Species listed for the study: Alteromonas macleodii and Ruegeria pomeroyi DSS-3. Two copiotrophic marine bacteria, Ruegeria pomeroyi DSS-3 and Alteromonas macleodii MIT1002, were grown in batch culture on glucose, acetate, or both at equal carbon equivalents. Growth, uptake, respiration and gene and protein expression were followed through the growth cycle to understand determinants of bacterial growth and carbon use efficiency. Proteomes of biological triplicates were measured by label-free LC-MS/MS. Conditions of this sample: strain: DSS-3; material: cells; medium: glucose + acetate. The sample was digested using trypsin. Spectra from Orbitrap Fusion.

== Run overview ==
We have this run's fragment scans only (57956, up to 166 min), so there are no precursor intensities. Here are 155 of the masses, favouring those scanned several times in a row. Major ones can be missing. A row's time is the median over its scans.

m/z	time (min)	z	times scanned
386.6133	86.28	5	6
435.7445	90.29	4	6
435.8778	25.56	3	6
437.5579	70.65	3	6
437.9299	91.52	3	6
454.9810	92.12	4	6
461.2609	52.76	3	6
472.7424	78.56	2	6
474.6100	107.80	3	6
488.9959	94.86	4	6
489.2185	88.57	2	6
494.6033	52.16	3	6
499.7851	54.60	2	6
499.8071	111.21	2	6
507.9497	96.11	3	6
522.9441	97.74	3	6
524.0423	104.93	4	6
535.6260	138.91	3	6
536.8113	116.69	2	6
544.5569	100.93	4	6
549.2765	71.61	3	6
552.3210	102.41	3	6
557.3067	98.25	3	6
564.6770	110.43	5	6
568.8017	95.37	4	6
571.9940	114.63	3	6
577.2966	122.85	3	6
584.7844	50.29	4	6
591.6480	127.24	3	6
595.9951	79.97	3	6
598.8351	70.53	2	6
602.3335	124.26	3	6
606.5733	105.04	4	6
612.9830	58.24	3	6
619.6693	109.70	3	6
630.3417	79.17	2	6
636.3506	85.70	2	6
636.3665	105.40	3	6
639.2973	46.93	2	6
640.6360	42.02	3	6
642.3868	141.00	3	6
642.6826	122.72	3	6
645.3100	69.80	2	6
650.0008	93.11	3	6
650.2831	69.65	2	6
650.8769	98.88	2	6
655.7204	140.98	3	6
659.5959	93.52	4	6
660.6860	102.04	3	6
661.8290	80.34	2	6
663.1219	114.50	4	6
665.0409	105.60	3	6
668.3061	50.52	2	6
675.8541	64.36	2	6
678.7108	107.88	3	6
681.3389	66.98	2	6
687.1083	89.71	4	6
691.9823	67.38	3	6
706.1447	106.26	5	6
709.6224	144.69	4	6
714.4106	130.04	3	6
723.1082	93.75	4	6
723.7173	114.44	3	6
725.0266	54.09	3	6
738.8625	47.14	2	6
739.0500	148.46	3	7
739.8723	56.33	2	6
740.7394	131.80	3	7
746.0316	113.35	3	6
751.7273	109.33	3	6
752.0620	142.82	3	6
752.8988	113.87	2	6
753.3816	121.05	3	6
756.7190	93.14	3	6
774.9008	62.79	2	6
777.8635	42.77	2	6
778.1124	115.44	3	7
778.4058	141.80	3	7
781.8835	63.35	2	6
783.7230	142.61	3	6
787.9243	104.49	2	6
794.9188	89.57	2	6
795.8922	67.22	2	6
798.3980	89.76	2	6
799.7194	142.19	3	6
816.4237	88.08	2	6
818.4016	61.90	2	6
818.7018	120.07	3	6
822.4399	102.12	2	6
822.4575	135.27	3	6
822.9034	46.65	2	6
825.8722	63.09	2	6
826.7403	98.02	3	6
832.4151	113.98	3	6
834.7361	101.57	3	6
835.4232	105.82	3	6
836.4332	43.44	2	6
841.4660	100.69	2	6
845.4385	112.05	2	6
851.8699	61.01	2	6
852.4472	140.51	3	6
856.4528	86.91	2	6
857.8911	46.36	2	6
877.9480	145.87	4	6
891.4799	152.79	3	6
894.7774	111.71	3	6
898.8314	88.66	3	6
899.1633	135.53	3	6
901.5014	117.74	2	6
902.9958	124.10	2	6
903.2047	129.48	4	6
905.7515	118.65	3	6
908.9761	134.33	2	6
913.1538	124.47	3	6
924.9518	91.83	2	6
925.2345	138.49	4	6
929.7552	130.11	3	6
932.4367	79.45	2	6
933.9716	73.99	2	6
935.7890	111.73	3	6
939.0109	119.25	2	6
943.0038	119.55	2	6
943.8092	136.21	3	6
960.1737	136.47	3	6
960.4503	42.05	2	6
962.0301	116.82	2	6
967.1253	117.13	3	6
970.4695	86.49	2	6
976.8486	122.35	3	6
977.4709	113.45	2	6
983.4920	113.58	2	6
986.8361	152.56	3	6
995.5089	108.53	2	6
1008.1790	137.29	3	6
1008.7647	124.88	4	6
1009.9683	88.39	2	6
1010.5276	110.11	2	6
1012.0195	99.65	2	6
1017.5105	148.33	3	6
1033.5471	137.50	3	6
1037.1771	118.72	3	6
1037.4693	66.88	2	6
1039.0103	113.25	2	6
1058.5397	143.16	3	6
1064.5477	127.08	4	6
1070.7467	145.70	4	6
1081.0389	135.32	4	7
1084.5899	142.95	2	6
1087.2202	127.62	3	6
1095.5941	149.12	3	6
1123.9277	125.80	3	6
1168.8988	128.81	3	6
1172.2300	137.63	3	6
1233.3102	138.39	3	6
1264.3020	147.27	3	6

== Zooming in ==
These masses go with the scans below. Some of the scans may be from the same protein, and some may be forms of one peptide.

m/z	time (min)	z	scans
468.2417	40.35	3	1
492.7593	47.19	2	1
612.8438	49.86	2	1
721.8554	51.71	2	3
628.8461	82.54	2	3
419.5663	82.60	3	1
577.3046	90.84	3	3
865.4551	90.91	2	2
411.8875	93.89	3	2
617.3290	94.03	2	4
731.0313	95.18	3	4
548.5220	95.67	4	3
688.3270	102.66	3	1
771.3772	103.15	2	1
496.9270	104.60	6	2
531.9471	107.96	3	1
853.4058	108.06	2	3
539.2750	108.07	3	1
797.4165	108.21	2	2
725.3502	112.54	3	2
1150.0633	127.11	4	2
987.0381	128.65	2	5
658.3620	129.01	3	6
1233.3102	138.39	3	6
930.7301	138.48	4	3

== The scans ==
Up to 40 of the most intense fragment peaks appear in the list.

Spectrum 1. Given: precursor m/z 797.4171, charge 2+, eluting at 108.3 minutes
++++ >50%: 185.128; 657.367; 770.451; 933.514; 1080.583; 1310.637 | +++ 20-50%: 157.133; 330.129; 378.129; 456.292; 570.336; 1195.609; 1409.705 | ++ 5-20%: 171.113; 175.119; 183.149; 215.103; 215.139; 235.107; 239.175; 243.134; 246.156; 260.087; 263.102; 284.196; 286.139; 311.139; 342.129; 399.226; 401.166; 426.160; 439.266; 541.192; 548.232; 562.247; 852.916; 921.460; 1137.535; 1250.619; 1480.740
Interpretation: IAVDDFYLSNPIAR
ID confidence: confident
Other possibilities: none close
Protein: NADH-quinone oxidoreductase (nuoG, Q5LPS5)
Labelled peaks: a_2 = 157.133 | int AV = 171.113 | y_1 = 175.119 | b_2 = 185.128 | int VD = 215.103 | int DF-CO = 235.107 | y_2 = 246.156 | int DF = 263.102 | b_3 = 284.196 | int AVD = 286.139 | int FY = 311.139 | int VDD = 330.129 | int DDF = 378.129 | b_4 = 399.226 | int AVDD = 401.166 | y_4-NH3 = 439.266 | y_4 = 456.292 | int DDFY = 541.192 | y_5 = 570.336 | y_6 = 657.367 | y_7 = 770.451 | y_8 = 933.514 | y_9 = 1080.583 | y_10 = 1195.609 | y_11 = 1310.637 | y_12 = 1409.705 | y_13 = 1480.740

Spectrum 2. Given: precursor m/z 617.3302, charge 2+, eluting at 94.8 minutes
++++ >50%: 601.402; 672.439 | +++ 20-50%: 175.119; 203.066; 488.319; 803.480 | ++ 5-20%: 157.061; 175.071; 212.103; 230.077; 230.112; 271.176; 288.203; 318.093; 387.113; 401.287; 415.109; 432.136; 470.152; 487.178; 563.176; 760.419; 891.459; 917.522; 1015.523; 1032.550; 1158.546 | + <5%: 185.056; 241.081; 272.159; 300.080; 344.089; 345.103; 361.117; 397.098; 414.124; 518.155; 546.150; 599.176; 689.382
Interpretation: ASALMAELSAAAK
ID confidence: probable
Other possibilities: none close
Protein: NADH-quinone oxidoreductase (nuoG, Q5LPS5)
Labelled peaks: b_3-H2O = 212.103 | b_3 = 230.112 | y_3-H2O = 271.176 | y_3-NH3 = 272.159 | y_7 = 689.382 | y_8 = 760.419 | y_9 = 891.459
Probable second peptide in the scan: SDDNMALSILR, 2+, precursor 617.81. Ions: y_1 = 175.119 | b_2 = 203.066 | y_2 = 288.203 | b_3 = 318.093 | y_3 = 401.287 | b_4 = 432.136 | y_4 = 488.319 | b_5 = 563.176 | y_5 = 601.402 | y_6 = 672.439 | y_7 = 803.480 | y_8 = 917.522 | y_9 = 1032.550

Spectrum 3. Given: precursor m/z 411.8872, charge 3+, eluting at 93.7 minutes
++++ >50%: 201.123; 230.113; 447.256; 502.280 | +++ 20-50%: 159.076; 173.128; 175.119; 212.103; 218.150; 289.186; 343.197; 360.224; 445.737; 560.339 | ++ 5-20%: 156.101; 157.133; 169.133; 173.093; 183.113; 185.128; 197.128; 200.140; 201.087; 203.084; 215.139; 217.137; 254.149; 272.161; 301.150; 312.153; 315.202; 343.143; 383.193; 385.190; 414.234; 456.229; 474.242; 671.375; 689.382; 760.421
Same neutral mass as scan 2, at another charge. Shared peaks include that scan's b_3, y_7 and y_8.
Interpretation: ASALMAELSAAAK
ID confidence: confident
Other possibilities: none close
Protein: NADH-quinone oxidoreductase (nuoG, Q5LPS5)
Labelled peaks: int AL-CO = 157.133 | b_2 = 159.076 | int AE-CO = 173.093 | int AL = 185.128 | y_2-H2O = 200.140 | int AE = 201.087 | y_2-NH3 = 201.123 | int MA = 203.084 | b_3-H2O = 212.103 | y_2 = 218.150 | b_3 = 230.113 | y_3-NH3 = 272.161 | y_3 = 289.186 | int SAAA = 301.150 | a_4 = 315.202 | b_4 = 343.197 | y_4 = 360.224 | y_5 = 447.256 | b_5-H2O = 456.229 | b_5 = 474.242 | y_6 = 560.339 | y_7-H2O = 671.375 | y_7 = 689.382 | y_8 = 760.421

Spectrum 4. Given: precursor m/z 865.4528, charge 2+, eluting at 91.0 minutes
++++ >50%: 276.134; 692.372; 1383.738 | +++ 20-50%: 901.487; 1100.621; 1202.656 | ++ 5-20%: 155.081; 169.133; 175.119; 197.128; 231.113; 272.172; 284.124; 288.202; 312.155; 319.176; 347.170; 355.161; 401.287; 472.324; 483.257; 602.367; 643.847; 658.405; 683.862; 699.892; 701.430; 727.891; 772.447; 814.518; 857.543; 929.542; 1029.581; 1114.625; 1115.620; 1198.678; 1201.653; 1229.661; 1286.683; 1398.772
Interpretation: AGFAPGEAKENWAILR
ID confidence: confident
Other possibilities: none close
Protein: NADH-quinone oxidoreductase (nuoG, Q5LPS5)
Labelled peaks: int PG = 155.081 | y_1 = 175.119 | b_3 = 276.134 | int PGE = 284.124 | y_2 = 288.202 | a_4 = 319.176 | b_4 = 347.170 | int APGE = 355.161 | y_3 = 401.287 | y_4 = 472.324 | int PGEAK = 483.257 | y_11(2+) = 643.847 | y_5 = 658.405 | y_12-NH3(2+) = 683.862 | y_12(2+) = 692.372 | y_13(2+) = 727.891 | y_6 = 772.447 | y_7 = 901.487 | y_8 = 1029.581 | y_9 = 1100.621 | y_10 = 1229.661 | y_11 = 1286.683 | y_12 = 1383.738
Probable second peptide in the scan: ITDPVSGQDIVSAGIVR, 2+, precursor 863.97. Ions: y_7 = 701.430 | y_8 = 814.518 | y_9 = 929.542 | y_11 = 1114.625 | y_12 = 1201.653

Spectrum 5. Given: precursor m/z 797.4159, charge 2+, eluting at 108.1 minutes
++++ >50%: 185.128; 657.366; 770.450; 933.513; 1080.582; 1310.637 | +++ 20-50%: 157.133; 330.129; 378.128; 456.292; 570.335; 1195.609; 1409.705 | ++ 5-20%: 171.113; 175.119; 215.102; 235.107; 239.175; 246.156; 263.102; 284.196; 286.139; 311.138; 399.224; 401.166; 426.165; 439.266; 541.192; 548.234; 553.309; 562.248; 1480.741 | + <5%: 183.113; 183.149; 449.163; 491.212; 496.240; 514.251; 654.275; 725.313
Same precursor as scan 1 and at about the same time. Recurring here: that scan's y_6, y_7, y_8, y_9, y_10, y_11, y_12 and y_13.
Interpretation: IAVDDFYLSNPIAR
ID confidence: confident
Other possibilities: none close
Protein: NADH-quinone oxidoreductase (nuoG, Q5LPS5)
Labelled peaks: a_2 = 157.133 | int AV = 171.113 | y_1 = 175.119 | b_2 = 185.128 | int VD = 215.102 | int DF-CO = 235.107 | y_2 = 246.156 | int DF = 263.102 | b_3 = 284.196 | int AVD = 286.139 | int FY = 311.138 | int VDD = 330.129 | int DDF = 378.128 | b_4 = 399.224 | int AVDD = 401.166 | int DFY = 426.165 | y_4-NH3 = 439.266 | y_4 = 456.292 | b_5-H2O = 496.240 | b_5 = 514.251 | int DDFY = 541.192 | y_5-NH3 = 553.309 | y_5 = 570.335 | y_6 = 657.366 | y_7 = 770.450 | y_8 = 933.513 | y_9 = 1080.582 | y_10 = 1195.609 | y_11 = 1310.637 | y_12 = 1409.705 | y_13 = 1480.741

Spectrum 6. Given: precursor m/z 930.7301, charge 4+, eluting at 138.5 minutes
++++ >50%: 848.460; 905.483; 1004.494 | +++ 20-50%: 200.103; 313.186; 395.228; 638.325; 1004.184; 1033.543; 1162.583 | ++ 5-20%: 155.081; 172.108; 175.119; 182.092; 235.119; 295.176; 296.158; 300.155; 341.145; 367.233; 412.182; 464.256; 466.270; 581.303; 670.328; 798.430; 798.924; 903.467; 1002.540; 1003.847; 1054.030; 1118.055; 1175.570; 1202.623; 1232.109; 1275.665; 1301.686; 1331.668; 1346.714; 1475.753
Interpretation: QALVAEVPHLAQIDQVPENAVEALEQGPLGTASFR + a sodium ion in place of a proton (+21.982 Da) (site open)
ID confidence: probable
Other possibilities: none close
Protein: NADH-quinone oxidoreductase (nuoG, Q5LPS5)
Labelled peaks: int GP = 155.081 | a_2 = 172.108 | y_1 = 175.119 | b_2-H2O = 182.092 | b_2 = 200.103 | int PH = 235.119 | b_3-H2O = 295.176 | b_3-NH3 = 296.158 | int VAE = 300.155 | b_3 = 313.186 | int PEN = 341.145 | b_4-NH3 = 395.228 | int PENA = 412.182 | b_9-H2O(2+) = 464.256 | b_5-NH3 = 466.270 | y_5 = 581.303 | y_6 = 638.325 | b_15-H2O(2+) = 798.430 | b_15-NH3(2+) = 798.924 | y_8 = 848.460 | y_9 = 905.483 | y_28(3+) = 1003.847 | y_28(3+) isotope = 1004.184 | y_19(2+) = 1004.494 | y_10 = 1033.543 | y_20(2+) = 1054.030 | y_21(2+) = 1118.055 | y_11 = 1162.583 | y_22(2+) = 1175.570 | y_23(2+) = 1232.109 | y_12 = 1275.665 | y_25(2+) = 1331.668 | y_13 = 1346.714

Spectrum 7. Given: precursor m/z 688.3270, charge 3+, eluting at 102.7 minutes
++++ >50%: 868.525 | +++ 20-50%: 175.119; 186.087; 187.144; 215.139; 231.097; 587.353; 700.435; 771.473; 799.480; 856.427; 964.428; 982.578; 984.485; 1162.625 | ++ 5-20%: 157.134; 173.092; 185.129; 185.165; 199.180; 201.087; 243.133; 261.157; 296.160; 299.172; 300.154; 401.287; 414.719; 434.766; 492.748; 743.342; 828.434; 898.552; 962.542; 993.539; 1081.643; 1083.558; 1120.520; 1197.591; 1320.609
Interpretation: QALADMIAEGVSDETRDNK
ID confidence: possible
Other possibilities: none close
Protein: NADH-quinone oxidoreductase (nuoG, Q5LPS5), if the peptide is right
Labelled peaks: y_2 = 261.157 | b_3-NH3 = 296.160 | y_8 = 964.428 | y_10 = 1120.520 | y_12 = 1320.609

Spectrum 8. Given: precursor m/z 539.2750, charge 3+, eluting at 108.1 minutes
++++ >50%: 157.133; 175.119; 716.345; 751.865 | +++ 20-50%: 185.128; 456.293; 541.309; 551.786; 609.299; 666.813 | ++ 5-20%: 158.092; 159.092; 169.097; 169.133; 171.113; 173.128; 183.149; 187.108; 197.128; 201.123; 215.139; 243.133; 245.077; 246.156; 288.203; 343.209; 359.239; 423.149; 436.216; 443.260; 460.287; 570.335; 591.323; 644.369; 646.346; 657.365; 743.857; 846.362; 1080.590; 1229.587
Relative to scan 1, this peptide measures about 21.98 Da heavier. Shared peaks include that scan's b_2, y_1, y_2, y_4, y_5, y_6 and y_9.
Interpretation: IAVDDFYLSNPIAR with a sodium ion in place of a proton (+21.982 Da) (unlocalised)
ID confidence: probable
Other possibilities: none close
Protein: NADH-quinone oxidoreductase (nuoG, Q5LPS5)
Labelled peaks: a_2 = 157.133 | y_1-NH3 = 158.092 | int AV = 171.113 | int LS-CO = 173.128 | y_1 = 175.119 | b_2 = 185.128 | int LS = 201.123 | y_2 = 246.156 | y_3 = 359.239 | int AVDD(+21.98) = 423.149 | y_4 = 456.293 | y_5 = 570.335 | y_10(2+) = 609.299 | y_6 = 657.365 | y_11(2+) = 666.813 | y_12(2+) = 716.345 | y_13(2+) = 751.865 | b_7 = 846.362 | y_9 = 1080.590

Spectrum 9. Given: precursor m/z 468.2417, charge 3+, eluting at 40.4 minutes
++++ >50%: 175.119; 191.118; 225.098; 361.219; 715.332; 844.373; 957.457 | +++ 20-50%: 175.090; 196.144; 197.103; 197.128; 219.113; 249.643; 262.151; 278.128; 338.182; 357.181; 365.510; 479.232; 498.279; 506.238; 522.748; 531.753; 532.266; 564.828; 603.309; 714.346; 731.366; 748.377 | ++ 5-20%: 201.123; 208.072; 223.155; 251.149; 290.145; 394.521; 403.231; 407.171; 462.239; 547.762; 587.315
Interpretation: QLVEGQGGKVECR
ID confidence: confident
Other possibilities: none close
Protein: NADH-quinone oxidoreductase (nuoG, Q5LPS5)
Labelled peaks: y_1 = 175.119 | y_2 = 278.128 | y_3 = 407.171 | p-H2O(3+) = 462.239 | y_4 = 506.238 | y_10-H2O(2+) = 522.748 | y_10(2+) = 531.753 | y_7 = 748.377

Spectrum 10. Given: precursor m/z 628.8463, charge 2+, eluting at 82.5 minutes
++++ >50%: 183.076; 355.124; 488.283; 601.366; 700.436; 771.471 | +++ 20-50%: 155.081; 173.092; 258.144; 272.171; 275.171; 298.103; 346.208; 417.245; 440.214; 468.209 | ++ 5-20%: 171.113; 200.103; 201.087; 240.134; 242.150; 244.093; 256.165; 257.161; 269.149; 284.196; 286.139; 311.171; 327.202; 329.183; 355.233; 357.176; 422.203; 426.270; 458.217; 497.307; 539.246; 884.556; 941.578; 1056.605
Interpretation: EADGLAVLAAAQK
ID confidence: confident
Other possibilities: none close
Protein: NADH-quinone oxidoreductase (nuoG, Q5LPS5)
Labelled peaks: int GL = 171.113 | a_2 = 173.092 | b_2-H2O = 183.076 | int AQ = 200.103 | b_2 = 201.087 | int GLA = 242.150 | int ADG = 244.093 | int LAA = 256.165 | y_2-H2O = 257.161 | y_2-NH3 = 258.144 | y_2 = 275.171 | int LAV = 284.196 | int DGL = 286.139 | b_3-H2O = 298.103 | int LAAA = 327.202 | y_3-NH3 = 329.183 | y_3 = 346.208 | b_4-H2O = 355.124 | int AVLA = 355.233 | int ADGL = 357.176 | y_4 = 417.245 | b_5-H2O = 468.209 | y_5 = 488.283 | b_6-H2O = 539.246 | y_6 = 601.366 | y_7 = 700.436 | y_8 = 771.471 | y_9 = 884.556 | y_10 = 941.578 | y_11 = 1056.605

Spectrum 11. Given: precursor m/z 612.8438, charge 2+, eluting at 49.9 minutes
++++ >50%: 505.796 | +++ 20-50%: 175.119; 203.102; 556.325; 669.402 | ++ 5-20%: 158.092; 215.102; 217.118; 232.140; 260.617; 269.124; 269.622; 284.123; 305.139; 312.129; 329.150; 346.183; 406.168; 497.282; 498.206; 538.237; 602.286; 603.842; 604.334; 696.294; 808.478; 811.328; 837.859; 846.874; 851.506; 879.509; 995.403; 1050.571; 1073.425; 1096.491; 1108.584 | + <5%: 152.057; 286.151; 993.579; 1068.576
Interpretation: VDNARLPIGNR
ID confidence: confident
Other possibilities: none close
Protein: NADH-quinone oxidoreductase (nuoG, Q5LPS5)
Labelled peaks: y_1-NH3 = 158.092 | y_1 = 175.119 | b_2 = 215.102 | b_3 = 329.150 | y_3 = 346.183 | y_9-NH3(2+) = 497.282 | y_9(2+) = 505.796 | y_5 = 556.325 | p-H2O(2+) = 603.842 | p-NH3(2+) = 604.334 | y_6 = 669.402 | y_7-NH3 = 808.478 | a_8 = 851.506 | b_8 = 879.509 | b_10 = 1050.571 | y_10-NH3 = 1108.584

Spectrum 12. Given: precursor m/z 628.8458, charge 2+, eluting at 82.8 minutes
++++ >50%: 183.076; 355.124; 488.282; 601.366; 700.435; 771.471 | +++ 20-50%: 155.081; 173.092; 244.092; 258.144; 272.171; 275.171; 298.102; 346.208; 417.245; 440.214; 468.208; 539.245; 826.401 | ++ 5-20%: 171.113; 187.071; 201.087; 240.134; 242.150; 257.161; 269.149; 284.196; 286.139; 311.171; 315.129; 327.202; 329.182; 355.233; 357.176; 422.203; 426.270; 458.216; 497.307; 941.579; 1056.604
The same precursor as scan 10 and at about the same time. Recurring here: scan 10's y_3, y_4, y_5, y_6, y_7, y_8, y_10 and y_11.
Interpretation: EADGLAVLAAAQK
ID confidence: confident
Other possibilities: none close
Protein: NADH-quinone oxidoreductase (nuoG, Q5LPS5)
Labelled peaks: int GL = 171.113 | a_2 = 173.092 | b_2-H2O = 183.076 | int AD = 187.071 | b_2 = 201.087 | int GLA = 242.150 | int ADG = 244.092 | y_2-H2O = 257.161 | y_2-NH3 = 258.144 | y_2 = 275.171 | int LAV = 284.196 | int DGL = 286.139 | b_3-H2O = 298.102 | int LAAA = 327.202 | y_3-NH3 = 329.182 | y_3 = 346.208 | b_4-H2O = 355.124 | int AVLA = 355.233 | int ADGL = 357.176 | y_4 = 417.245 | b_5-H2O = 468.208 | y_5 = 488.282 | b_6-H2O = 539.245 | y_6 = 601.366 | y_7 = 700.435 | y_8 = 771.471 | y_10 = 941.579 | y_11 = 1056.604

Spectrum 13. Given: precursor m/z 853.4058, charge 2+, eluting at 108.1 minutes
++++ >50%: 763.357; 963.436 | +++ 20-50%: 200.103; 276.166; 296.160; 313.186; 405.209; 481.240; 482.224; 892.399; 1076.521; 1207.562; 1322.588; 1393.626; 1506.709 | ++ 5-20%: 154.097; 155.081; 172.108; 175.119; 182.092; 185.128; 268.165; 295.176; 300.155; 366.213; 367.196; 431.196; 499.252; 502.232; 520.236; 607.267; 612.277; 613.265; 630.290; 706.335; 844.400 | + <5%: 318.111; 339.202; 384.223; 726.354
Interpretation: QALADMIAEGVSDETR
ID confidence: confident
Other possibilities: none close
Protein: NADH-quinone oxidoreductase (nuoG, Q5LPS5)
Labelled peaks: a_2 = 172.108 | y_1 = 175.119 | b_2-H2O = 182.092 | int AL = 185.128 | b_2 = 200.103 | y_2 = 276.166 | b_3-H2O = 295.176 | b_3-NH3 = 296.160 | int LAD = 300.155 | b_3 = 313.186 | int ADM = 318.111 | b_4-H2O = 366.213 | b_4-NH3 = 367.196 | b_4 = 384.223 | y_3 = 405.209 | int LADM = 431.196 | b_5-H2O = 481.240 | y_9(2+) = 482.224 | b_5 = 499.252 | y_4 = 520.236 | y_5 = 607.267 | b_6-H2O = 612.277 | b_6-NH3 = 613.265 | b_6 = 630.290 | y_6 = 706.335 | b_7-NH3 = 726.354 | y_7 = 763.357 | p-H2O(2+) = 844.400 | y_8 = 892.399 | y_9 = 963.436 | y_10 = 1076.521 | y_11 = 1207.562 | y_12 = 1322.588 | y_13 = 1393.626 | y_14 = 1506.709

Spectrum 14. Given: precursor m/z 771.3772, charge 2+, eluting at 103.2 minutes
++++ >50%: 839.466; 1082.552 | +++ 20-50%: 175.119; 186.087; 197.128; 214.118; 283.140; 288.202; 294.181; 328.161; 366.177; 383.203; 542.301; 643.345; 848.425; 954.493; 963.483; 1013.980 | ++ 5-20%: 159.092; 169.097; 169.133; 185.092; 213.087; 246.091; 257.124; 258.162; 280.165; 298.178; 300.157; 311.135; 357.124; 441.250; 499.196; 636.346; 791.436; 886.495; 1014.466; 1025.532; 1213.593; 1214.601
Interpretation: AAANMGADPVTTFFK via the M+1 peak
ID confidence: probable
Other possibilities: none close
Labelled peaks: int PV-CO = 169.133 | int DP-CO = 185.092 | int AN = 186.087 | int PV = 197.128 | int DP = 213.087 | b_3 = 214.118 | int NM = 246.091 | int AAN = 257.124 | int PVT-H2O = 280.165 | y_2 = 294.181 | int PVT = 298.178 | b_4-NH3 = 311.135 | b_4 = 328.161 | y_3 = 441.250 | b_6-NH3 = 499.196 | y_4 = 542.301 | y_5 = 643.345 | y_7 = 839.466 | y_8 = 954.493 | y_9 = 1025.532 | y_10 = 1082.552 | y_11 = 1213.593 | y_11 isotope = 1214.601

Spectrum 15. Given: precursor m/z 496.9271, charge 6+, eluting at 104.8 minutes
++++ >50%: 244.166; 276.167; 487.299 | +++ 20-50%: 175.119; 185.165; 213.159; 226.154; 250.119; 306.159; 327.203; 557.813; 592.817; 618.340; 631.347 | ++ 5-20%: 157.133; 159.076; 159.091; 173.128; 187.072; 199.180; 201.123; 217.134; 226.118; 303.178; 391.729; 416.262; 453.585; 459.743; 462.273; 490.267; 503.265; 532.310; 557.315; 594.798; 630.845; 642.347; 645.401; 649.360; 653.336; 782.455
Interpretation: no reliable match

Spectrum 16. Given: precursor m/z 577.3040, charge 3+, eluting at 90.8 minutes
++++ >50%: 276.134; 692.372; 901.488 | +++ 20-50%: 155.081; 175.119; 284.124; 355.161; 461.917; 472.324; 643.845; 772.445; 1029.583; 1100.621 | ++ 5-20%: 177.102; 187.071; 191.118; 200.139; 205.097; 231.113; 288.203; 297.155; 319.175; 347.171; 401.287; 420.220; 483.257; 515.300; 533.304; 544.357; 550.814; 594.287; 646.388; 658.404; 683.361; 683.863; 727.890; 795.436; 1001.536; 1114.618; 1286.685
The same neutral mass as scan 4, at another charge and at about the same time. The peaks in common include scan 4's y_6, y_7, y_8, y_9, y_11, y_11(2+), y_12(2+) and y_13(2+).
Interpretation: AGFAPGEAKENWAILR
ID confidence: confident
Other possibilities: none close
Protein: NADH-quinone oxidoreductase (nuoG, Q5LPS5)
Labelled peaks: int PG = 155.081 | y_1 = 175.119 | int GF-CO = 177.102 | int AK = 200.139 | int GF = 205.097 | b_3 = 276.134 | int PGE = 284.124 | y_2 = 288.203 | a_4 = 319.175 | b_4 = 347.171 | int APGE = 355.161 | y_3 = 401.287 | y_4 = 472.324 | int PGEAK = 483.257 | y_8(2+) = 515.300 | y_9(2+) = 550.814 | y_11(2+) = 643.845 | y_5 = 658.404 | y_12-H2O(2+) = 683.361 | y_12-NH3(2+) = 683.863 | y_12(2+) = 692.372 | y_13(2+) = 727.890 | y_6 = 772.445 | y_7 = 901.488 | y_8 = 1029.583 | y_9 = 1100.621 | y_11 = 1286.685
Probable second peptide in the scan: ADERPLLTPAQIDDNIAGIRK, 4+, precursor 577.32. Ions: b_2 = 187.071 | y_5 = 544.357 | b_7 = 795.436 | y_9 = 1001.536 | y_10 = 1114.618

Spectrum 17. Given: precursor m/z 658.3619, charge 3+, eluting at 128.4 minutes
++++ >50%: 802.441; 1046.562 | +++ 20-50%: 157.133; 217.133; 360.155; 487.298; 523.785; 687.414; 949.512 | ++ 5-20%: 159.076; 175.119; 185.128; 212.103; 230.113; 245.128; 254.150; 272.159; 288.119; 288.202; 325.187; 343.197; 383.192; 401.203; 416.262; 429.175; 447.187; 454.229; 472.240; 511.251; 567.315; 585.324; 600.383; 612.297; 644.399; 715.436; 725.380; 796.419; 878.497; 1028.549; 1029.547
Interpretation: ALSAELGATLPFDSLAQLR
ID confidence: confident
Other possibilities: none close
Protein: NADH-quinone oxidoreductase (nuoG, Q5LPS5)
Labelled peaks: a_2 = 157.133 | int SA = 159.076 | y_1 = 175.119 | b_2 = 185.128 | int GAT-H2O = 212.103 | int PF-CO = 217.133 | int GAT = 230.113 | int PF = 245.128 | b_3-H2O = 254.150 | b_3 = 272.159 | int SAE = 288.119 | y_2 = 288.202 | b_4-H2O = 325.187 | b_4 = 343.197 | int PFD = 360.155 | int LSAE = 401.203 | y_3 = 416.262 | int PFDS = 447.187 | b_5-H2O = 454.229 | b_5 = 472.240 | y_4 = 487.298 | y_9(2+) = 523.785 | b_6-H2O = 567.315 | b_6 = 585.324 | y_5 = 600.383 | y_6 = 687.414 | b_9-H2O = 796.419 | y_7 = 802.441 | y_8 = 949.512 | y_9-H2O = 1028.549 | y_9-H2O isotope = 1029.547 | y_9 = 1046.562

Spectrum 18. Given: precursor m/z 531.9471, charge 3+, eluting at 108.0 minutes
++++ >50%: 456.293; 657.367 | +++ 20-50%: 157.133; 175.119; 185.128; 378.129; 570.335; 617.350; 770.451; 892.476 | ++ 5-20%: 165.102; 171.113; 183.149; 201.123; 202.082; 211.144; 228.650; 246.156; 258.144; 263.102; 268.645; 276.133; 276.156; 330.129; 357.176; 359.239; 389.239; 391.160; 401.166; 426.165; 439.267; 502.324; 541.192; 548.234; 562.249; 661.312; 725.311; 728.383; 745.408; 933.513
Same neutral mass as scan 1, at another charge and at about the same time. The peaks in common include that scan's b_2, y_1, y_2, y_4, y_5, y_6, y_7 and y_8.
Interpretation: IAVDDFYLSNPIAR
ID confidence: confident
Other possibilities: none close
Protein: NADH-quinone oxidoreductase (nuoG, Q5LPS5)
Labelled peaks: a_2 = 157.133 | y_1 = 175.119 | int PI-CO = 183.149 | b_2 = 185.128 | int LS = 201.123 | int SN = 202.082 | int PI = 211.144 | y_4(2+) = 228.650 | y_2 = 246.156 | int DF = 263.102 | int VDD = 330.129 | y_3 = 359.239 | int DDF = 378.129 | int AVDD = 401.166 | int DFY = 426.165 | y_4-NH3 = 439.267 | y_4 = 456.293 | int DDFY = 541.192 | y_5 = 570.335 | y_6 = 657.367 | b_6 = 661.312 | y_7 = 770.451 | y_8 = 933.513
Probable second peptide in the scan: GLFQDLIEK, 2+, precursor 531.79. Ions: b_2 = 171.113 | y_2 = 276.156 | y_3 = 389.239 | y_4 = 502.324 | y_5 = 617.350 | y_6 = 745.408 | y_7 = 892.476

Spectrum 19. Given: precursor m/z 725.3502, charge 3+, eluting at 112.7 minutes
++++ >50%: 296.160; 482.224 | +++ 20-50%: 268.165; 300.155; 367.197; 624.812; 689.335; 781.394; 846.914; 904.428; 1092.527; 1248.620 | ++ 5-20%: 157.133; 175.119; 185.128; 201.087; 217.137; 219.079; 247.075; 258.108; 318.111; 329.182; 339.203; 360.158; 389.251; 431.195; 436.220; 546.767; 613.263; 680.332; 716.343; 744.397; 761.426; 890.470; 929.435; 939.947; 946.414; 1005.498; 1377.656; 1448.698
Interpretation: (-17.03)-QALADMIAEGVSDETRDNKK
ID confidence: confident
Other possibilities: none close
Protein: NADH-quinone oxidoreductase (nuoG, Q5LPS5)
Labelled peaks: int AL-CO = 157.133 | int AL = 185.128 | int AE = 201.087 | int DM-CO = 219.079 | int DM = 247.075 | int AEG = 258.108 | a_3 = 268.165 | b_3 = 296.160 | int LAD = 300.155 | int ADM = 318.111 | a_4 = 339.203 | int DMI = 360.158 | b_4 = 367.197 | y_3 = 389.251 | int LADM = 431.195 | b_5 = 482.224 | y_9(2+) = 546.767 | b_6 = 613.263 | y_11(2+) = 624.812 | y_12-H2O(2+) = 680.332 | y_12(2+) = 689.335 | y_13-NH3(2+) = 716.343 | y_6-NH3 = 744.397 | y_6 = 761.426 | y_14(2+) = 781.394 | y_15(2+) = 846.914 | y_7 = 890.470 | y_16(2+) = 904.428 | y_17(2+) = 939.947 | y_8 = 1005.498 | y_9 = 1092.527 | y_11 = 1248.620 | y_12 = 1377.656 | y_13 = 1448.698

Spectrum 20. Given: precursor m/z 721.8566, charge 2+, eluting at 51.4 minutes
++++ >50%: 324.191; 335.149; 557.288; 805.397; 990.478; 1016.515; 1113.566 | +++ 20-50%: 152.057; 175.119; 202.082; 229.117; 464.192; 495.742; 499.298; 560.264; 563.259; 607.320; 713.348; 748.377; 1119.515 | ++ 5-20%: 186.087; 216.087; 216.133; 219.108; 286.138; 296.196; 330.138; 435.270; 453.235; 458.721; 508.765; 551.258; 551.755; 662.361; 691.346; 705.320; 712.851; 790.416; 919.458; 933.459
Interpretation: (-17.03)-QLVEGQGGKVEC(+57.02)R
ID confidence: confident
Other possibilities: none close
Protein: NADH-quinone oxidoreductase (nuoG, Q5LPS5)
Labelled peaks: y_1 = 175.119 | int GQ = 186.087 | int VE = 229.117 | int VEG = 286.138 | a_3 = 296.196 | b_3 = 324.191 | y_2 = 335.149 | b_4 = 453.235 | y_8-NH3(2+) = 458.721 | y_3 = 464.192 | y_9(2+) = 495.742 | y_10-H2O(2+) = 551.258 | y_10-NH3(2+) = 551.755 | y_10(2+) = 560.264 | y_4 = 563.259 | p-H2O(2+) = 712.851 | p-NH3(2+) = 713.348 | y_6 = 748.377 | y_7 = 805.397 | y_8 = 933.459 | y_9 = 990.478 | y_10 = 1119.515
Probable second peptide in the scan: SNQPPEQYPLNR, 2+, precursor 721.85. Ions: b_2 = 202.082 | b_3 = 330.138 | y_4 = 499.298 | y_5 = 662.361 | y_6 = 790.416 | y_7 = 919.458 | y_8 = 1016.515 | y_9 = 1113.566

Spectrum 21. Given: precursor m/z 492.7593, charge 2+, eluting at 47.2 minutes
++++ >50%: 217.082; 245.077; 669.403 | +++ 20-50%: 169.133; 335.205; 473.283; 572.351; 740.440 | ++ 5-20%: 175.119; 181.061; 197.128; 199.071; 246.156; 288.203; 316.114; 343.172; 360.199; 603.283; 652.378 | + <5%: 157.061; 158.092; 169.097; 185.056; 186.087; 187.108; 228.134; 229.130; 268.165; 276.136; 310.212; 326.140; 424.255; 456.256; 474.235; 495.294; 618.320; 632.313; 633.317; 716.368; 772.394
Interpretation: DEAPVLNAR
ID confidence: confident
Other possibilities: none close
Protein: NADH-quinone oxidoreductase (nuoG, Q5LPS5)
Labelled peaks: y_1-NH3 = 158.092 | int AP = 169.097 | int PV-CO = 169.133 | y_1 = 175.119 | int NA = 186.087 | int PV = 197.128 | a_2 = 217.082 | int LN = 228.134 | y_2-NH3 = 229.130 | b_2 = 245.077 | y_2 = 246.156 | int APV = 268.165 | int PVL = 310.212 | b_3 = 316.114 | y_6(2+) = 335.205 | y_3-NH3 = 343.172 | y_3 = 360.199 | int PVLN = 424.255 | y_4-NH3 = 456.256 | y_4 = 473.283 | int PVLNA = 495.294 | y_5 = 572.351 | y_6-NH3 = 652.378 | y_6 = 669.403 | y_7 = 740.440

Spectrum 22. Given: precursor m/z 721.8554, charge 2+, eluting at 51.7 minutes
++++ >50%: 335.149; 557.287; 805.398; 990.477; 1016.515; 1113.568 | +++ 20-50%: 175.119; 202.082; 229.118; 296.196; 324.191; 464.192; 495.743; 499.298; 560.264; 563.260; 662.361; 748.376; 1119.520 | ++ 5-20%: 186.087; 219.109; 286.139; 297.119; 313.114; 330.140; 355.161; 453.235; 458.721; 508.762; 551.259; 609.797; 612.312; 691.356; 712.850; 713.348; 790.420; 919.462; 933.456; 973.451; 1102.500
Same precursor as scan 20 and at about the same time. Shared peaks include that scan's y_4, y_6, y_7, y_8, y_9, y_9(2+), y_10 and y_10(2+).
Interpretation: (-17.03)-QLVEGQGGKVEC(+57.02)R
ID confidence: confident
Other possibilities: none close
Protein: NADH-quinone oxidoreductase (nuoG, Q5LPS5)
Labelled peaks: y_1 = 175.119 | int GQ = 186.087 | int VE = 229.118 | int VEG = 286.139 | a_3 = 296.196 | b_3 = 324.191 | y_2 = 335.149 | b_4 = 453.235 | y_8-NH3(2+) = 458.721 | y_3 = 464.192 | y_9(2+) = 495.743 | y_10-H2O(2+) = 551.259 | y_10(2+) = 560.264 | y_4 = 563.260 | y_11(2+) = 609.797 | y_5 = 691.356 | p-H2O(2+) = 712.850 | p-NH3(2+) = 713.348 | y_6 = 748.376 | y_7 = 805.398 | y_8 = 933.456 | y_9-NH3 = 973.451 | y_9 = 990.477 | y_10-NH3 = 1102.500 | y_10 = 1119.520
Probable second peptide in the scan: SNQPPEQYPLNR, 2+, precursor 721.85. Ions: b_2 = 202.082 | b_3 = 330.140 | y_4 = 499.298 | y_5 = 662.361 | y_6 = 790.420 | y_7 = 919.462 | y_8 = 1016.515 | y_9 = 1113.568

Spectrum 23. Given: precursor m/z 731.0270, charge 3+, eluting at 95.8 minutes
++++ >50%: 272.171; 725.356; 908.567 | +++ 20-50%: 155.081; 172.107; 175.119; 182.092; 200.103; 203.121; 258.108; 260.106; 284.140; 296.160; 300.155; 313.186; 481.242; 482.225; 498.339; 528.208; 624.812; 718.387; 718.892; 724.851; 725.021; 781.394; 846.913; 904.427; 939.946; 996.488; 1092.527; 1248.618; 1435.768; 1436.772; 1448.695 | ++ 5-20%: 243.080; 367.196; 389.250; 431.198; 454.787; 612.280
Compared with scan 19, the neutral mass is about 17.03 Da heavier. Recurring here: scan 19's y_9, y_11, y_11(2+), y_13, y_14(2+), y_15(2+), y_16(2+) and y_17(2+). Shifted by that mass: scan 19's b_3 to 313.186.
Interpretation: QALADMIAEGVSDETRDNKK
ID confidence: probable
Other possibilities: none close
Protein: NADH-quinone oxidoreductase (nuoG, Q5LPS5)
Labelled peaks: a_2 = 172.107 | b_2-H2O = 182.092 | b_2 = 200.103 | int AEG = 258.108 | b_3-NH3 = 296.160 | int LAD = 300.155 | b_3 = 313.186 | b_4-NH3 = 367.196 | y_3 = 389.250 | int LADM = 431.198 | b_5-H2O = 481.242 | b_5-NH3 = 482.225 | b_6-H2O = 612.280 | y_11(2+) = 624.812 | y_13(2+) = 724.851 | p-H2O(3+) = 725.021 | p-NH3(3+) = 725.356 | y_14(2+) = 781.394 | y_15(2+) = 846.913 | y_16(2+) = 904.427 | y_17(2+) = 939.946 | y_18(2+) = 996.488 | y_9 = 1092.527 | y_11 = 1248.618 | y_13 = 1448.695

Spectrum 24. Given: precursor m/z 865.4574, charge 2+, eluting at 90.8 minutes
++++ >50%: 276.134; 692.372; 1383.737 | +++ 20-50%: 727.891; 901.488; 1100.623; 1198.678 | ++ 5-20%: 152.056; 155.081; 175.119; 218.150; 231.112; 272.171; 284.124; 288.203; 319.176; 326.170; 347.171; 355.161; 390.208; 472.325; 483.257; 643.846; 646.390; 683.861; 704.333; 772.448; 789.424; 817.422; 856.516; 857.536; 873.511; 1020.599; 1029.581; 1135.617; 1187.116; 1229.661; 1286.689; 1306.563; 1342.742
The same precursor as scan 4 and at about the same time. Recurring here: scan 4's y_8, y_9, y_10, y_11, y_11(2+), y_12, y_12(2+) and y_13(2+).
Interpretation: AGFAPGEAKENWAILR
ID confidence: confident
Other possibilities: none close
Protein: NADH-quinone oxidoreductase (nuoG, Q5LPS5)
Labelled peaks: int PG = 155.081 | y_1 = 175.119 | b_3 = 276.134 | int PGE = 284.124 | y_2 = 288.203 | a_4 = 319.176 | b_4 = 347.171 | int APGE = 355.161 | y_4 = 472.325 | int PGEAK = 483.257 | y_11(2+) = 643.846 | y_12-NH3(2+) = 683.861 | y_12(2+) = 692.372 | y_13(2+) = 727.891 | y_6 = 772.448 | y_7 = 901.488 | y_8 = 1029.581 | y_9 = 1100.623 | y_10 = 1229.661 | y_11 = 1286.689 | y_12 = 1383.737

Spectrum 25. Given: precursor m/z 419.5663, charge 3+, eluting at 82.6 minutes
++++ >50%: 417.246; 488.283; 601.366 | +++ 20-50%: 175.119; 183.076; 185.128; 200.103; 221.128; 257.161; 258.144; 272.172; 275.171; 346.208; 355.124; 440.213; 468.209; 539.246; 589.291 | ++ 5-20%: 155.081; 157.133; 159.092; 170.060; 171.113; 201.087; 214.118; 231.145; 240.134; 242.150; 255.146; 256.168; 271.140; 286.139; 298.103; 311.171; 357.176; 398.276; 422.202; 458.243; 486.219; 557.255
The same neutral mass as scan 12, in a different charge state and at about the same time. The peaks in common include that scan's b_2, y_2, y_3, y_4, y_5 and y_6.
Interpretation: EADGLAVLAAAQK
ID confidence: confident
Other possibilities: none close
Protein: NADH-quinone oxidoreductase (nuoG, Q5LPS5)
Labelled peaks: int LA-CO = 157.133 | int GL = 171.113 | b_2-H2O = 183.076 | int LA = 185.128 | int AQ = 200.103 | b_2 = 201.087 | int AAA = 214.118 | int GLA = 242.150 | int LAA = 256.168 | y_2-H2O = 257.161 | y_2-NH3 = 258.144 | int AAQ = 271.140 | y_2 = 275.171 | int DGL = 286.139 | b_3-H2O = 298.103 | y_3 = 346.208 | b_4-H2O = 355.124 | int ADGL = 357.176 | y_4 = 417.246 | b_5-H2O = 468.209 | b_5 = 486.219 | y_5 = 488.283 | b_6-H2O = 539.246 | b_6 = 557.255 | y_6 = 601.366

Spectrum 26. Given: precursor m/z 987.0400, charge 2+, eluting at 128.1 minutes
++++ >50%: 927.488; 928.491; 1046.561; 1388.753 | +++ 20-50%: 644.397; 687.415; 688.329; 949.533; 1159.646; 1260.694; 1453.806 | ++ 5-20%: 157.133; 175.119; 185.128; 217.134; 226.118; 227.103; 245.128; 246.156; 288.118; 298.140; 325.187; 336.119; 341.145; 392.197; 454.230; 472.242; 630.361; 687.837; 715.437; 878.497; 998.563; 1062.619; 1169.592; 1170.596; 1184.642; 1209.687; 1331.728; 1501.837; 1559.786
Same neutral mass as scan 17, in a different charge state and at about the same time. Shared peaks include scan 17's b_2, b_5, y_1, y_6 and y_9.
Interpretation: ALSAELGATLPFDSLAQLR
ID confidence: confident
Other possibilities: none close
Protein: NADH-quinone oxidoreductase (nuoG, Q5LPS5)
Labelled peaks: a_2 = 157.133 | y_1 = 175.119 | b_2 = 185.128 | int PF-CO = 217.134 | int PF = 245.128 | int SAE = 288.118 | b_4-H2O = 325.187 | b_5-H2O = 454.230 | b_5 = 472.242 | y_6 = 687.415 | y_9 = 1046.561 | y_10 = 1159.646 | y_11 = 1260.694 | y_12 = 1331.728 | y_13 = 1388.753 | y_14 = 1501.837
Probable second peptide in the scan: DGYANPFFIAYAPSVTLK, 2+, precursor 987.50. Ions: b_3 = 336.119 | y_6 = 644.397 | y_7 = 715.437 | y_8 = 878.497 | y_9 = 949.533 | y_10 = 1062.619 | y_11 = 1209.687 | y_13 = 1453.806

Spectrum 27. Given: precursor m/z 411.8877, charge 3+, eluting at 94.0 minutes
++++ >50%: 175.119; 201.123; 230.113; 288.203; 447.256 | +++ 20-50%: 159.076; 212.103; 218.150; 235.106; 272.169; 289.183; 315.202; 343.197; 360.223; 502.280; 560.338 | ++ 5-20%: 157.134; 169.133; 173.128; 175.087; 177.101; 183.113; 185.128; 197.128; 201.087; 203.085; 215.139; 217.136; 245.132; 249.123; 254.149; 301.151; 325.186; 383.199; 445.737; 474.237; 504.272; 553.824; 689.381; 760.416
The same precursor as scan 3 and at about the same time. Shared peaks include that scan's b_5, y_2, y_3, y_4, y_5, y_6, y_7 and y_8.
Interpretation: ASALMAELSAAAK
ID confidence: confident
Other possibilities: none close
Protein: NADH-quinone oxidoreductase (nuoG, Q5LPS5)
Labelled peaks: int AL-CO = 157.134 | b_2 = 159.076 | int AL = 185.128 | int AE = 201.087 | y_2-NH3 = 201.123 | int MA = 203.085 | b_3-H2O = 212.103 | int LM-CO = 217.136 | y_2 = 218.150 | b_3 = 230.113 | int LM = 245.132 | y_3 = 289.183 | int SAAA = 301.151 | a_4 = 315.202 | b_4-H2O = 325.186 | b_4 = 343.197 | y_4 = 360.223 | y_5 = 447.256 | b_5 = 474.237 | y_6 = 560.338 | y_7 = 689.381 | y_8 = 760.416

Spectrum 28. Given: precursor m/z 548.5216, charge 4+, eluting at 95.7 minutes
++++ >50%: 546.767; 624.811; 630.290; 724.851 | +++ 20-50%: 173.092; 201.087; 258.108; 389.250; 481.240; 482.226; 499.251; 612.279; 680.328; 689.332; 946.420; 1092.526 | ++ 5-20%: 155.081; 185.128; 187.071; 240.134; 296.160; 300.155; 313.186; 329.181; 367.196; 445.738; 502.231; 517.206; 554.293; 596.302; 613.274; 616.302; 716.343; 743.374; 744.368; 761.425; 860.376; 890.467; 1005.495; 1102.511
The same neutral mass as scan 23, in a different charge state and at about the same time. Shared peaks include that scan's b_3, y_3, y_9, y_11(2+) and y_13(2+).
Interpretation: QALADMIAEGVSDETRDNKK
ID confidence: confident
Other possibilities: none close
Protein: NADH-quinone oxidoreductase (nuoG, Q5LPS5)
Labelled peaks: int AE-CO = 173.092 | int AL = 185.128 | int AD = 187.071 | int AE = 201.087 | int AEG = 258.108 | b_3-NH3 = 296.160 | int LAD = 300.155 | b_3 = 313.186 | b_4-NH3 = 367.196 | y_3 = 389.250 | y_7(2+) = 445.738 | b_5-H2O = 481.240 | b_5-NH3 = 482.226 | b_5 = 499.251 | y_9(2+) = 546.767 | y_10(2+) = 596.302 | b_6-H2O = 612.279 | y_11-NH3(2+) = 616.302 | y_11(2+) = 624.811 | b_6 = 630.290 | y_12-H2O(2+) = 680.328 | y_12(2+) = 689.332 | y_13-NH3(2+) = 716.343 | y_13(2+) = 724.851 | b_7 = 743.374 | y_6 = 761.425 | y_7 = 890.467 | y_8 = 1005.495 | y_9 = 1092.526

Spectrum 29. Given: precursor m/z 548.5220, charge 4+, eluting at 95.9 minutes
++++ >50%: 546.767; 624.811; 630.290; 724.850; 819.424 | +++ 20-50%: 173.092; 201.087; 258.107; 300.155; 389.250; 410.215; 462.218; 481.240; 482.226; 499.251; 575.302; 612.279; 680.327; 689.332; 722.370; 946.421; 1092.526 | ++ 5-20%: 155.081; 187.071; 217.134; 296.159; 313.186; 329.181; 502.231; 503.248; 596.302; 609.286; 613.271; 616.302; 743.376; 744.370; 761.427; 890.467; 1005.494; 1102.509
Same neutral mass as scan 23, at another charge and at about the same time. The peaks in common include that scan's b_3, y_3, y_9, y_11(2+) and y_13(2+).
Interpretation: QALADMIAEGVSDETRDNKK
ID confidence: confident
Other possibilities: none close
Protein: NADH-quinone oxidoreductase (nuoG, Q5LPS5)
Labelled peaks: int AE-CO = 173.092 | int AD = 187.071 | int AE = 201.087 | int AEG = 258.107 | b_3-NH3 = 296.159 | int LAD = 300.155 | b_3 = 313.186 | y_3 = 389.250 | b_5-H2O = 481.240 | b_5-NH3 = 482.226 | b_5 = 499.251 | y_8(2+) = 503.248 | y_9(2+) = 546.767 | y_10(2+) = 596.302 | b_6-H2O = 612.279 | y_11-NH3(2+) = 616.302 | y_11(2+) = 624.811 | b_6 = 630.290 | y_12-H2O(2+) = 680.327 | y_12(2+) = 689.332 | y_13(2+) = 724.850 | b_7 = 743.376 | y_6 = 761.427 | y_7 = 890.467 | y_8 = 1005.494 | y_9 = 1092.526
Probable second peptide in the scan: GAFPLFDAEK, 2+, precursor 547.78. Ions: y_4 = 462.218 | y_5 = 609.286 | y_6 = 722.370 | y_7 = 819.424

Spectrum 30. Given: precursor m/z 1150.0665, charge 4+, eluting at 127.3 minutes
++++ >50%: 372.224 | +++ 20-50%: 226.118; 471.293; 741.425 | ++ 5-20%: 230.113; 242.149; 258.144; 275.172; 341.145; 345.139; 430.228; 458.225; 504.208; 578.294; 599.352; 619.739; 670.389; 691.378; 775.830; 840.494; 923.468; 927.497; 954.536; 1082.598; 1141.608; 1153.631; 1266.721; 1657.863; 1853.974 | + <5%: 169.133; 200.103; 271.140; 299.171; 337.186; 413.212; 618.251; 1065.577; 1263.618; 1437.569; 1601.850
Interpretation: unidentified

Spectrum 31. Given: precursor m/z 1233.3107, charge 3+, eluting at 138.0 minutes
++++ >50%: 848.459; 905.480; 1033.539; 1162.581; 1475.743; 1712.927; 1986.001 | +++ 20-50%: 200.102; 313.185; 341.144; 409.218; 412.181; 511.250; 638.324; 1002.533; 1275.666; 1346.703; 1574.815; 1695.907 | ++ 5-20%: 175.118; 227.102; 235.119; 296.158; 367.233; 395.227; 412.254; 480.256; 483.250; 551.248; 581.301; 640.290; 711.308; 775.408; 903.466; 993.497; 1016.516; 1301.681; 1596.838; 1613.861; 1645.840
Relative to scan 6, this peptide measures about 21.98 Da lighter. Recurring here: that scan's y_5, y_6, y_8, y_9, y_10, y_11, y_12 and y_13. Moved by the same mass, divided by the ion's charge: scan 6's y_19(2+) to 993.497.
Interpretation: QALVAEVPHLAQIDQVPENAVEALEQGPLGTASFR
ID confidence: confident
Other possibilities: none close
Protein: NADH-quinone oxidoreductase (nuoG, Q5LPS5)
Labelled peaks: y_1 = 175.118 | b_2 = 200.102 | int PE = 227.102 | int PH = 235.119 | b_3-NH3 = 296.158 | b_3 = 313.185 | int PEN = 341.144 | b_4-NH3 = 395.227 | y_3 = 409.218 | int PENA = 412.181 | b_4 = 412.254 | y_4 = 480.256 | int PENAV = 511.250 | y_5 = 581.301 | y_6 = 638.324 | int PENAVE = 640.290 | y_8 = 848.459 | y_9 = 905.480 | y_19(2+) = 993.497 | y_10-NH3 = 1016.516 | y_10 = 1033.539 | y_11 = 1162.581 | y_12 = 1275.666 | y_13 = 1346.703 | y_14 = 1475.743 | y_15 = 1574.815 | b_15-NH3 = 1596.838 | b_15 = 1613.861 | y_16 = 1645.840 | b_16-NH3 = 1695.907 | b_16 = 1712.927 | y_19 = 1986.001

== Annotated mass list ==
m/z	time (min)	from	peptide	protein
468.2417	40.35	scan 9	QLVEGQGGKVECR	nuoG
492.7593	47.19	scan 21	DEAPVLNAR	nuoG
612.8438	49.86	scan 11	VDNARLPIGNR	nuoG
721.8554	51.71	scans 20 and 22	(-17.03)-QLVEGQGGKVEC(+57.02)R	nuoG
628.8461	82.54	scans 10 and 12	EADGLAVLAAAQK	nuoG
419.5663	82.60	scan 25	EADGLAVLAAAQK	nuoG
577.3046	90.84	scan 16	AGFAPGEAKENWAILR	nuoG
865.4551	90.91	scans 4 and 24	AGFAPGEAKENWAILR	nuoG
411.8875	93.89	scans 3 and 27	ASALMAELSAAAK	nuoG
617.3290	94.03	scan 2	ASALMAELSAAAK	nuoG
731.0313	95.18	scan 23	QALADMIAEGVSDETRDNKK	nuoG
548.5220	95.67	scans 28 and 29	QALADMIAEGVSDETRDNKK	nuoG
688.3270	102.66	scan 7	QALADMIAEGVSDETRDNK (uncertain)	nuoG, if the peptide is right
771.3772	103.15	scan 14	AAANMGADPVTTFFK via the M+1 peak	-
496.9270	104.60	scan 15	unlabelled	-
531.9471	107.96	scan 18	IAVDDFYLSNPIAR	nuoG
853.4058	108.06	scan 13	QALADMIAEGVSDETR	nuoG
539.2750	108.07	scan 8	IAVDDFYLSNPIAR, carrying a sodium ion in place of a proton (+21.982 Da) at an undetermined site	nuoG
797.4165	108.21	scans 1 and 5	IAVDDFYLSNPIAR	nuoG
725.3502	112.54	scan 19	(-17.03)-QALADMIAEGVSDETRDNKK	nuoG
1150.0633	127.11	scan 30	unlabelled	-
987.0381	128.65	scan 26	ALSAELGATLPFDSLAQLR	nuoG
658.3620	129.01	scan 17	ALSAELGATLPFDSLAQLR	nuoG
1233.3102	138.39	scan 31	QALVAEVPHLAQIDQVPENAVEALEQGPLGTASFR	nuoG
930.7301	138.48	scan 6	QALVAEVPHLAQIDQVPENAVEALEQGPLGTASFR, carrying a sodium ion in place of a proton (+21.982 Da) at an undetermined site	nuoG

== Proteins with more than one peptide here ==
- Scans 1, 2, 3, 4, 5, 6, 8, 9, 10, 11, 12, 13, 16, 17, 18, 19, 20, 21, 22, 23, 24, 25, 26, 27, 28, 29 and 31: 11 peptides of NADH-quinone oxidoreductase (nuoG, Q5LPS5). These scans cover residues 334-357, 384-392, 424-443, 455-467 and 568-664 of its 674 residues. Scan 7 may belong here too.